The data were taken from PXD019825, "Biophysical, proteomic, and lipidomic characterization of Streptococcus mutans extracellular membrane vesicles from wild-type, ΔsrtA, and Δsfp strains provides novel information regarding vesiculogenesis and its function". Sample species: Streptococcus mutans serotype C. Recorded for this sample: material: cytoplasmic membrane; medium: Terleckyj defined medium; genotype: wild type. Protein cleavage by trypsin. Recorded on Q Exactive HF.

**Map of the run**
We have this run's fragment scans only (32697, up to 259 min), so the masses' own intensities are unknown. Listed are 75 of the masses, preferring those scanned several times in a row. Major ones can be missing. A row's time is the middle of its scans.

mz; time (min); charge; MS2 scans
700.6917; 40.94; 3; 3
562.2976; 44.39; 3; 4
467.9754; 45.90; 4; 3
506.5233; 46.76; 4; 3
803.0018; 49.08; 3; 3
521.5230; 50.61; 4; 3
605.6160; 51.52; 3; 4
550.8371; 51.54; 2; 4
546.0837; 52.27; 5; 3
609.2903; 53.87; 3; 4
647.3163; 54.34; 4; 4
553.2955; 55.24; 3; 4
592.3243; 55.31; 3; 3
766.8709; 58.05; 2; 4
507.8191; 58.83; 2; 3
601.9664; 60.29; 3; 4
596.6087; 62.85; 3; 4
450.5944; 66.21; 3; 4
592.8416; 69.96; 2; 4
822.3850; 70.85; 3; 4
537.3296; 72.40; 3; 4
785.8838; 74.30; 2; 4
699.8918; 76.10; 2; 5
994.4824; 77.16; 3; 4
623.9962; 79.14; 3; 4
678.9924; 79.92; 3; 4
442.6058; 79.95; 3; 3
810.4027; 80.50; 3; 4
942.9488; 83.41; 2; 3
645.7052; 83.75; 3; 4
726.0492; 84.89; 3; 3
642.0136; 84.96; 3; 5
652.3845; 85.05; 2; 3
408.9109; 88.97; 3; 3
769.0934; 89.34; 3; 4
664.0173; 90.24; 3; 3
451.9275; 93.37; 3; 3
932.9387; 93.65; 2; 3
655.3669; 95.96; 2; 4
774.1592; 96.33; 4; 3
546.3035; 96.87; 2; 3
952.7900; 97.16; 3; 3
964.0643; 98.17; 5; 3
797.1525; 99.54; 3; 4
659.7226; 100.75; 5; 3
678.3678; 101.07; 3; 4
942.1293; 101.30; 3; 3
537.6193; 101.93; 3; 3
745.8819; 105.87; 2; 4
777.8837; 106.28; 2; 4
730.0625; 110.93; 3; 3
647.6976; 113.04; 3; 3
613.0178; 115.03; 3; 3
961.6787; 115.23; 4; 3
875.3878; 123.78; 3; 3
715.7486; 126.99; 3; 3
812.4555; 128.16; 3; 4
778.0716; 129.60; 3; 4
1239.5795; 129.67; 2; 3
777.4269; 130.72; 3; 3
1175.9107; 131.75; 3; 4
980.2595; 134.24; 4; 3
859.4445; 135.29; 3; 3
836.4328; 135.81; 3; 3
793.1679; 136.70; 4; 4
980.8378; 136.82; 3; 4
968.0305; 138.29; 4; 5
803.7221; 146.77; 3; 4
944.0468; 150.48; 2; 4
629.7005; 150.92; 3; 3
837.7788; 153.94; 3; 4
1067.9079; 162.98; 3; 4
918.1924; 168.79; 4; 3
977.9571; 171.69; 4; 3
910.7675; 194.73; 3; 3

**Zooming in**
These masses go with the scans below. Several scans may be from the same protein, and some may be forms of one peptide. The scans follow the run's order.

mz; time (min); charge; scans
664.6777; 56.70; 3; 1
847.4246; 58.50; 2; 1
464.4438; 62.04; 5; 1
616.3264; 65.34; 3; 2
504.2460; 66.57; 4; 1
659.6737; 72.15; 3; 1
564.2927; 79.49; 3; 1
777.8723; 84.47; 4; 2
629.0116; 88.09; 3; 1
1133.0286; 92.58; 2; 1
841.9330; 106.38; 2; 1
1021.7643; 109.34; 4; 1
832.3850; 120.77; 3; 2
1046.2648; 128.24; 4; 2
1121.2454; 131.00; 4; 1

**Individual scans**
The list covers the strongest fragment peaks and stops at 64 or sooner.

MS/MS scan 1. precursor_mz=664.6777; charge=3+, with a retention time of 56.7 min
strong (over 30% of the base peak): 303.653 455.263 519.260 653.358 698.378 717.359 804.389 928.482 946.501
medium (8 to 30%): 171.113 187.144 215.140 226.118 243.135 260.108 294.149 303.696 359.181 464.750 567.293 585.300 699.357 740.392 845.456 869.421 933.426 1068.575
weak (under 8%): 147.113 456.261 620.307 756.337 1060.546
What each peak is: 519.26 y4; 455.26 y4-CH4SO; 717.36 y6; 946.50 b9; 928.48 b9-H2O; 804.39 y7; 698.38 b7; 653.36 y6-CH4SO; 585.30 b6; 294.15 y2; 226.12 PQ internal; 359.18 y6++; 740.39 y7-CH4SO; 845.46 b8; 933.43 y8; 243.14 LE internal; 567.29 b6-H2O; 699.36 y6-H2O; 187.14 TL-CO internal; 215.14 TL internal; 464.75 b9-H2O++; 620.31 y5; 147.11 y1
Possible identities:
1. ADGNKVIFTLESPTPQM(+15.99)K 0.99
Protein: Oligopeptide ABC transporter, substrate-binding protein OppA (oppA, Q8DW25)

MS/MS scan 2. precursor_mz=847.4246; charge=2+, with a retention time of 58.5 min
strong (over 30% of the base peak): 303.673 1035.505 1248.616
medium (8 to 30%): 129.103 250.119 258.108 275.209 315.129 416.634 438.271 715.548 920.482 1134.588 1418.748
What each peak is: 1035.51 y8; 1248.62 y10; 1134.59 y9; 1418.75 y12; 920.48 y7; 315.13 b4-H2O; 438.27 y3; 129.10 y1-H2O; 258.11 b3-H2O; 275.21 y2
Possible identities:
1. SSTGLNVDFTYAYKK 0.99
Protein: Oligopeptide ABC transporter, substrate-binding protein OppA (oppA, Q8DW25)

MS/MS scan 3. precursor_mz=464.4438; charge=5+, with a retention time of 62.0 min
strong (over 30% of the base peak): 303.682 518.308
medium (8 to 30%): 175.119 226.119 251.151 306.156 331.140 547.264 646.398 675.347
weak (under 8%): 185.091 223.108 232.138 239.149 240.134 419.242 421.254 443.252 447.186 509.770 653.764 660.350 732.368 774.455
What each peak is: 518.31 y4; 675.35 y11++; 175.12 y1; 251.15 LH internal; 646.40 y5; 421.25 y3; 443.25 y7-H2O++; 509.77 y8++; 447.19 PSFD internal; 774.46 y6; 185.09 PS internal
Possible identities:
1. NLHLFTDKPSFDEQKPFVR 0.90
Protein: Cystathionine beta-lyase (SMU_1475c, Q8DT89)

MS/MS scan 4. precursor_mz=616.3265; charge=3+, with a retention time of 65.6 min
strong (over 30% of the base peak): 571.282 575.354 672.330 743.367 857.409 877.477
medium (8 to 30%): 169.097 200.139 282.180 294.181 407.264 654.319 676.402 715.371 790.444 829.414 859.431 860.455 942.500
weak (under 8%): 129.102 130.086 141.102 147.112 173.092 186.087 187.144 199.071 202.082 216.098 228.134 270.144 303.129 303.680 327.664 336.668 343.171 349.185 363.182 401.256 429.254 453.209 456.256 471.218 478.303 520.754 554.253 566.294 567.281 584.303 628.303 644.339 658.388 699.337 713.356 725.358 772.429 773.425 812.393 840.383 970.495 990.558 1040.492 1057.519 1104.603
What each peak is: 857.41 b8; 877.48 y8; 575.35 y5; 571.28 b5; 743.37 b7; 672.33 b6; 790.44 y7; 654.32 b6-H2O; 829.41 a8; 715.37 a7; 294.18 y2; 282.18 PAL internal; 676.40 y6; 942.50 a9; 860.46 y8-NH3; 169.10 PA internal; 200.14 NI-CO internal; 407.26 y3; 456.26 b4; 147.11 y1; 628.30 b12-NH3++; 840.38 b8-NH3; 773.43 y7-NH3; 129.10 y1-H2O; 970.50 b9; 990.56 y9; 363.18 b7-H2O++; 343.17 b3; 327.66 b6-H2O++; 520.75 b10-NH3++; 1104.60 y10; 772.43 y7-H2O; 644.34 a6; 130.09 y1-NH3; 186.09 AN internal; 202.08 SN internal; 303.13 SNT internal; 270.14 TPA internal; 478.30 y4; 216.10 NT internal; 554.25 b5-NH3; 141.10 PA-CO internal; 1057.52 b10; 725.36 b7-H2O; 336.67 b6++; 658.39 y6-H2O; 1040.49 b10-NH3; 173.09 TA internal; 228.13 NI internal
Possible identities:
1. RGELDTANISNTPALFK 0.99
Protein: Oligopeptide ABC transporter, substrate-binding protein OppA (oppA, Q8DW25)

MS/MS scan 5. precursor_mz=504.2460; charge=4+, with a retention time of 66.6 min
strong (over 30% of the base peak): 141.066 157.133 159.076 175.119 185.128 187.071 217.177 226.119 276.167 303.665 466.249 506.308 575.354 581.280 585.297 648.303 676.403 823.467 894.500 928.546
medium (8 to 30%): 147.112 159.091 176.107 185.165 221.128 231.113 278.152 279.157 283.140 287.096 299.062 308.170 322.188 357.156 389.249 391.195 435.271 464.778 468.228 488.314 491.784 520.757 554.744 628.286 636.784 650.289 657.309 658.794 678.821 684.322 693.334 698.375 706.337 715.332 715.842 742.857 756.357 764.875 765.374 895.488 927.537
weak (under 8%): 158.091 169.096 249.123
Against scan 1, this peptide measures about 21.94 Da heavier. Shared peaks include scan 1's b6, b7 and y1.
What each peak is: 585.30 b6; 648.30 y17+++; 159.08 a2; 187.07 b2; 147.11 y1; 765.37 y13++ iso1; 764.88 y13++; 715.33 y12++; 658.79 y11++; 278.15 y2; 756.36 b14++; 657.31 b12++; 706.34 y12-H2O++; 698.38 b7; 468.23 b5-H2O; 650.29 y11-NH3++
Possible identities:
1. ADGNKVIFTLESPTPQMK, carrying a calcium ion in place of two protons (+37.947 Da) at an undetermined site 0.90
Protein: Oligopeptide ABC transporter, substrate-binding protein OppA (oppA, Q8DW25)

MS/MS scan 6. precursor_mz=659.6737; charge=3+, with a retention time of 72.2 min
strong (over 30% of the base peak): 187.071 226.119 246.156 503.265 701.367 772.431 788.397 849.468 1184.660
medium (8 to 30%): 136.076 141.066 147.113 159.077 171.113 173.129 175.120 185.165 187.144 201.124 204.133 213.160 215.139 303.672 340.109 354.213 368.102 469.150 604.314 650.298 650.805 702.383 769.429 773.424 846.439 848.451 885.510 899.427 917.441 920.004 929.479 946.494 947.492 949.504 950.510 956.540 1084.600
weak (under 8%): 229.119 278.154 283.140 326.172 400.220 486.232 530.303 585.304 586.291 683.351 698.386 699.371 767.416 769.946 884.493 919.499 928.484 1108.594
What each peak is: 503.27 y4; 701.37 y6; 788.40 y7; 187.07 b2; 947.49 b9; 917.44 y8; 604.31 y5; 899.43 y8-H2O; 929.48 b9-H2O; 147.11 y1; 846.44 b8; 159.08 a2; 683.35 y6-H2O; 278.15 y2; 586.29 b6; 699.37 b7; 400.22 GN(+0.98)KV internal
Possible identities:
1. ADGN(+0.98)KVIFTLESPTPQMK 0.45
2. ADGNKVIFTLESPTPQMK with an M+1 precursor 0.25
The extra dalton could be deamidation or an isotope peak.
Protein: Oligopeptide ABC transporter, substrate-binding protein OppA (oppA, Q8DW25), if the peptide is right

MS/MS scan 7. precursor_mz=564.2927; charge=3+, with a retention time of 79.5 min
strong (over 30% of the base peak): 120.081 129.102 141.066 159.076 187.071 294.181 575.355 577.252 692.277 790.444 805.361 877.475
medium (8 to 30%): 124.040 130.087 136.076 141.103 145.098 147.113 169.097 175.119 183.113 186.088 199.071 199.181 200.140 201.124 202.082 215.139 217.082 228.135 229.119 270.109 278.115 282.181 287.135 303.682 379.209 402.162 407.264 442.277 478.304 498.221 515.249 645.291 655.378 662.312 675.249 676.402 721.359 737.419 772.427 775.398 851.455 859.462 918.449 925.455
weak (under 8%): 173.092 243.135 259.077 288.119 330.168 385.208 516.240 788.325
Relative to scan 4, the neutral mass is about 156.10 Da lighter. The peaks in common include that scan's y1, y2, y3, y4, y5, y6, y7 and y8. Moved by the same mass: scan 4's b3 to 187.07 (b2 here).
What each peak is: 575.36 y5; 159.08 a2; 187.07 b2; 877.48 y8; 129.10 y1-H2O; 120.08 F immonium; 790.44 y7; 294.18 y2; 282.18 PAL internal; 676.40 y6; 407.26 y3; 147.11 y1; 859.46 y8-H2O; 130.09 y1-NH3; 402.16 DTAN internal; 270.11 DTA-H2O internal; 498.22 b5-H2O; 287.14 TAN internal; 478.30 y4; 288.12 DTA internal; 330.17 LDT internal
Possible identities:
1. GELDTANISNTPALFK 0.99
Protein: Oligopeptide ABC transporter, substrate-binding protein OppA (oppA, Q8DW25)
Probably mixed in: IEAAYNLLLDNC(+57.02)QR (3+, m/z 564.95): 175.12 y1; 243.14 b2; 385.21 b4; 577.25 y4; 662.31 b6; 692.28 y5; 775.40 b7; 805.36 y6; 918.45 y7

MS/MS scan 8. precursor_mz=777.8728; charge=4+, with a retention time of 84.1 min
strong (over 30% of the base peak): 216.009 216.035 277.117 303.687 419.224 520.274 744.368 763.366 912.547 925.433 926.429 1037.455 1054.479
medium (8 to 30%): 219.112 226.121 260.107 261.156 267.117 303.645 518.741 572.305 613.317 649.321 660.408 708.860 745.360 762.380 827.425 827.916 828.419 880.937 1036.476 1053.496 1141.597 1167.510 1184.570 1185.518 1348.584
What each peak is: 926.43 y8; 520.27 y5; 419.22 y4; 744.37 b14++; 763.37 y7; 277.12 FE internal; 1037.46 y9-NH3; 1054.48 y9; 827.43 b8; 1185.52 y10; 1036.48 y9-H2O; 260.11 MQ internal; 1348.58 y11; 708.86 b13++; 880.94 b17++; 261.16 y2; 1167.51 y10-H2O; 745.36 y7-H2O; 649.32 y6; 518.74 y9-H2O++
Possible identities:
1. ANKGNKDVVDVFEATTAYMQYNQ(+0.98)TGTNK 0.65
2. ANKGNKDVVDVFEATTAYMQYN(+0.98)QTGTNK 0.20
The site of the modification is ambiguous.
Protein: Oligopeptide ABC transporter, substrate-binding protein OppA (oppA, Q8DW25)

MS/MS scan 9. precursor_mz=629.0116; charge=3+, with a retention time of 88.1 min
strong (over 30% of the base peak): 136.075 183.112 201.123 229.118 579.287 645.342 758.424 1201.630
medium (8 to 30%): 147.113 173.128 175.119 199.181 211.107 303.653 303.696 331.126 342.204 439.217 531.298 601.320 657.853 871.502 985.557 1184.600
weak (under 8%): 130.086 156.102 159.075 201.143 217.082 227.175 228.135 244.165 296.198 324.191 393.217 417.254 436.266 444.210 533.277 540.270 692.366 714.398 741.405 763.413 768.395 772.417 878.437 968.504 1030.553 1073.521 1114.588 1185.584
What each peak is: 201.12 a2; 229.12 b2; 1201.63 y10; 758.42 y6; 645.34 y5; 342.20 b3; 985.56 y8; 601.32 y10++; 439.22 b4-H2O; 1184.60 y10-NH3; 199.18 LI-CO internal; 871.50 y7; 331.13 SEN internal; 657.85 y11++; 147.11 y1; 211.11 b2-H2O; 531.30 y4; 763.41 y13-NH3++; 324.19 b3-H2O; 714.40 y12++; 741.41 y6-NH3; 444.21 ISEN internal; 130.09 y1-NH3; 1114.59 y9; 227.18 LI internal; 417.25 y3; 228.14 NI internal; 217.08 SE internal; 436.27 y7++
Possible identities:
1. EVLDLISENILNNNRK with an M+1 precursor 0.99
Protein: Alpha/beta hydrolase (IGS65_008585, A0AAX1K294)

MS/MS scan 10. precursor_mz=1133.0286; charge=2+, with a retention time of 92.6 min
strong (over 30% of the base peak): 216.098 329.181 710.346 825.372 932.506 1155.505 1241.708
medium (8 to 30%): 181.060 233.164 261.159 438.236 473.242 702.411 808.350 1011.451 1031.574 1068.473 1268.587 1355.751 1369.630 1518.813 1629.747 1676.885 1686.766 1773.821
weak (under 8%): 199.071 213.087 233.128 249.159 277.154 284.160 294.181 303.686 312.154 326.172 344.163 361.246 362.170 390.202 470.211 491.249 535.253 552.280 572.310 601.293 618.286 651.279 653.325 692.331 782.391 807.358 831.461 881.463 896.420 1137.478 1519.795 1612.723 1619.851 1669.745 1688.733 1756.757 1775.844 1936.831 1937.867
What each peak is: 216.10 b2; 825.37 y8; 710.35 y7; 1155.51 y11; 329.18 b3; 1068.47 y10; 1268.59 y12; 1686.77 y16; 1773.82 y17; 1629.75 y15; 1369.63 y13; 1011.45 y9; 438.24 y4; 808.35 y8-NH3; 552.28 y5; 653.33 y6; 312.15 b3-NH3; 199.07 b2-NH3; 807.36 y8-H2O; 277.15 y2-NH3; 294.18 y2; 1669.75 y16-NH3; 344.16 PYT-H2O internal; 692.33 y7-H2O; 362.17 PYT internal; 1612.72 b15; 618.29 b6-H2O; 896.42 b8; 535.25 y5-NH3
Possible identities:
1. SQIYSGPYTLSGWN(+0.98)GTNGSFK 0.99
Protein: Oligopeptide ABC transporter, substrate-binding protein OppA (oppA, Q8DW25)

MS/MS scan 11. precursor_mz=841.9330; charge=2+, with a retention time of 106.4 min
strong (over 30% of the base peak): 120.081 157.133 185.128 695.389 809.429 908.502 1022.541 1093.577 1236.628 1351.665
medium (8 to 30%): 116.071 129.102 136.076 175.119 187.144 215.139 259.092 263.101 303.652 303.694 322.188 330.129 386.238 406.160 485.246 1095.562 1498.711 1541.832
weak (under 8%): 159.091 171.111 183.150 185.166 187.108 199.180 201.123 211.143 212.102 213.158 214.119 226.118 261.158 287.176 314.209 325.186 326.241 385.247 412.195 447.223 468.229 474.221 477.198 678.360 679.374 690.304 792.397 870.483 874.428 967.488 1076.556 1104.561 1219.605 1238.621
What each peak is: 809.43 y6; 695.39 y5; 1022.54 y8; 1093.58 y9; 120.08 F immonium; 157.13 a2; 1351.67 y11; 185.13 b2; 1236.63 y10; 908.50 y7; 485.25 y3; 175.12 y1; 406.16 FDE(+14.02) internal; 1498.71 y12; 322.19 y2; 330.13 DE(+14.02)A internal; 136.08 Y immonium; 263.10 FD internal; 259.09 DE(+14.02) internal; 468.23 y3-NH3; 792.40 y6-NH3; 447.22 b4; 874.43 b8; 183.15 PI-CO internal; 1076.56 y9-NH3; 678.36 y5-NH3; 477.20 FDE(+14.02)A internal; 1219.61 y10-NH3; 214.12 NV internal; 261.16 LF internal; 211.14 PI internal; 325.19 NPI internal; 212.10 NP internal
Possible identities:
1. ALFDE(+14.02)ANVNPIYFR 0.90
Protein: Oligopeptide ABC transporter, substrate-binding protein OppA (oppA, Q8DW25)

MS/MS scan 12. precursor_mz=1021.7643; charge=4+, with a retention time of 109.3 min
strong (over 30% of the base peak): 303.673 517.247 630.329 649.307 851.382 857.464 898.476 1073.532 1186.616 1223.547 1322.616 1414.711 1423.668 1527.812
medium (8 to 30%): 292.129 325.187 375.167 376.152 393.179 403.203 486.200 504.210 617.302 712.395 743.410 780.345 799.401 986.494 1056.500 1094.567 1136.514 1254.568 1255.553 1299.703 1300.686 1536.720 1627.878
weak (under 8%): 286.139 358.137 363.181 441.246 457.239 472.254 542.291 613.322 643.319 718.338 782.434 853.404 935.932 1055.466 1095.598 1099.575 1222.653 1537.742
What each peak is: 1073.53 y9; 630.33 y5; 1186.62 y10; 517.25 y4; 857.46 y7; 1414.71 y12; 1527.81 y13; 1299.70 y11; 986.49 y8; 504.21 b4-NH3; 375.17 b3-H2O; 292.13 b2; 743.41 y6; 376.15 b3-NH3; 393.18 b3; 403.20 y3; 617.30 b5-NH3; 1056.50 y9-NH3; 1537.74 y27-NH3++; 718.34 b6-NH3; 935.93 b17-NH3++; 441.25 PTNK internal
Possible identities:
1. QYTQITVTGNEAEHSDLPTNKEVLDLISENILNNNR with an M+1 precursor 0.70
2. QYTQITVTGN(+0.98)EAEHSDLPTNKEVLDLISENILNNNR 0.15
The extra dalton could be deamidation or an isotope peak.
Protein: Alpha/beta hydrolase (IGS65_008585, A0AAX1K294)

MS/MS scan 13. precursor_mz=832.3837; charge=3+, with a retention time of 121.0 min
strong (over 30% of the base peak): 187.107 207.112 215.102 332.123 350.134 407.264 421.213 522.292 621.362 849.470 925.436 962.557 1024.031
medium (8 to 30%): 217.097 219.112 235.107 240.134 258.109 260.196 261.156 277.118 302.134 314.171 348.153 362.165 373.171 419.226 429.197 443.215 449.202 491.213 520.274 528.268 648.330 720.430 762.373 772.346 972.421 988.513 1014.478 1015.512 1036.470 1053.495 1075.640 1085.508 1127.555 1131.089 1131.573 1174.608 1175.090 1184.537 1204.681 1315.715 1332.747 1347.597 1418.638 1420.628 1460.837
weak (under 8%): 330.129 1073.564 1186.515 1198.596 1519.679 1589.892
What each peak is: 187.11 a2; 215.10 b2; 925.44 y8; 429.20 b4; 1184.54 y10; 762.37 y7; 314.17 b3; 1053.50 y9; 1347.60 y11; 520.27 y5; 302.13 EAT internal; 1036.47 y9-NH3; 419.23 y4; 1418.64 y12; 348.15 FEA internal; 261.16 y2; 491.21 DVFE internal; 648.33 y6; 528.27 b5; 1519.68 y13
Possible identities:
1. DVVDVFEATTAYMQYNQTGTNK 0.99
Protein: Oligopeptide ABC transporter, substrate-binding protein OppA (oppA, Q8DW25)
Probably mixed in: FSDVAGAEEEKQELIEVVDFLK (3+, m/z 832.42): 235.11 b2; 260.20 y2; 350.13 b3; 407.26 y3; 449.20 b4; 522.29 y4; 621.36 y5; 720.43 y6; 849.47 y7; 962.56 y8; 1075.64 y9; 1204.68 y10; 1332.75 y11; 1420.63 b13; 1460.84 y12

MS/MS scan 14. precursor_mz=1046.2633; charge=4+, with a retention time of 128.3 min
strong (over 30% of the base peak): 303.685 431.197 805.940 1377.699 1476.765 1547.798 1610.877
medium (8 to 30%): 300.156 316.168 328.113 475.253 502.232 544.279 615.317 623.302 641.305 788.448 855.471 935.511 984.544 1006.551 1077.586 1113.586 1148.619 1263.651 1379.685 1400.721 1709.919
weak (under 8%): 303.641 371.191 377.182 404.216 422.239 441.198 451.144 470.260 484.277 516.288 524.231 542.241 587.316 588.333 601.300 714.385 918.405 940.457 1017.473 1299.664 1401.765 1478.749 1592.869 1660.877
What each peak is: 1610.88 y14; 805.94 y14++; 300.16 b3; 328.11 PDD internal; 1709.92 y15; 1400.72 y12; 1113.59 y9; 855.47 y15++; 984.54 y8; 451.14 YDGD internal; 422.24 y3; 1299.66 y11; 940.46 b9; 441.20 LPDD internal; 542.24 PDDLT internal; 1592.87 y14-H2O; 377.18 VYN internal
Possible identities:
1. DALPDDLTVYNVAGTNSYDGDYIVPITSVETGKYIFQK 0.60
Protein: Alpha/beta hydrolase (IGS65_008585, A0AAX1K294), if the peptide is right
Probably mixed in: MLADLAVNDAAAFTVLADAAK (2+, m/z 1046.05): 316.17 b3; 544.28 b5; 588.33 y6; 615.32 b6; 714.39 b7; 788.45 y8; 935.51 y9; 1006.55 y10; 1077.59 y11; 1148.62 y12; 1263.65 y13; 1377.70 y14; 1476.77 y15; 1547.80 y16; 1660.88 y17

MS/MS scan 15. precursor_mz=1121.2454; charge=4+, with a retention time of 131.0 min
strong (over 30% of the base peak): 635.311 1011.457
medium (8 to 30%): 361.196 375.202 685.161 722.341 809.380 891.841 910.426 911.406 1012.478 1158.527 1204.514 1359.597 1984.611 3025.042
What each peak is: 635.31 y6; 1011.46 y10; 1359.60 y13; 809.38 y8; 1158.53 y11; 722.34 y7; 910.43 y9; 375.20 y4
Possible identities:
1. IQDTQN(+0.98)QNFEIVMSLWGGDYPEGSTFYSNFTTSSPYNGGK with an M+1 precursor 0.20
2. IQDTQNQN(+0.98)FEIVMSLWGGDYPEGSTFYSNFTTSSPYNGGK with an M+1 precursor 0.20
3. IQDTQNQNFEIVMSLWGGDYPEGSTFYSNFTTSSPYNGGK with an M+2 precursor 0.10
The extra dalton could be deamidation or an isotope peak.
Protein: Oligopeptide ABC transporter, substrate-binding protein OppA (oppA, Q8DW25), if the peptide is right

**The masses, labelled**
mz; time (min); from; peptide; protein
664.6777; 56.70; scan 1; ADGNKVIFTLESPTPQM(+15.99)K; oppA
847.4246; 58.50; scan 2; SSTGLNVDFTYAYKK; oppA
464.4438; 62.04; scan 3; NLHLFTDKPSFDEQKPFVR; Cystathionine beta-lyase (Q8DT89)
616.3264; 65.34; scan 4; RGELDTANISNTPALFK; oppA
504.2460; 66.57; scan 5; ADGNKVIFTLESPTPQMK with a calcium ion in place of two protons (+37.947 Da) (unlocalised); oppA
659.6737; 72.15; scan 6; ADGN(+0.98)KVIFTLESPTPQMK (only a guess); oppA, if the peptide is right
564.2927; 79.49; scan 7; GELDTANISNTPALFK; oppA
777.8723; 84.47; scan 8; ANKGNKDVVDVFEATTAYMQYNQ(+0.98)TGTNK (site uncertain); oppA
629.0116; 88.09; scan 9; EVLDLISENILNNNRK with an M+1 precursor; Alpha/beta hydrolase (A0AAX1K294)
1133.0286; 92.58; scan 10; SQIYSGPYTLSGWN(+0.98)GTNGSFK; oppA
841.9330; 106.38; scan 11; ALFDE(+14.02)ANVNPIYFR; oppA
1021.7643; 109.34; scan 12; QYTQITVTGNEAEHSDLPTNKEVLDLISENILNNNR with an M+1 precursor (uncertain); Alpha/beta hydrolase (A0AAX1K294)
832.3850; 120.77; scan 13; DVVDVFEATTAYMQYNQTGTNK; oppA
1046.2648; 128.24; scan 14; DALPDDLTVYNVAGTNSYDGDYIVPITSVETGKYIFQK (uncertain); Alpha/beta hydrolase (A0AAX1K294), if the peptide is right
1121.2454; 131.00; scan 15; IQDTQN(+0.98)QNFEIVMSLWGGDYPEGSTFYSNFTTSSPYNGGK with an M+1 precursor (only a guess); oppA, if the peptide is right

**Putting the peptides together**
- Scans 1, 2, 4, 5, 7, 8, 10, 11 and 13: 8 peptides of Oligopeptide ABC transporter, substrate-binding protein OppA (oppA, Q8DW25). These scans cover residues 165-182, 211-231, 266-310, 506-519 and 535-549 of its 549 residues. Scans 6 and 15 may belong here too.
- Scans 9 and 12: 2 peptides of Alpha/beta hydrolase (IGS65_008585, A0AAX1K294). These scans cover residues 238-274 of its 282 residues. Scan 14 may belong here too.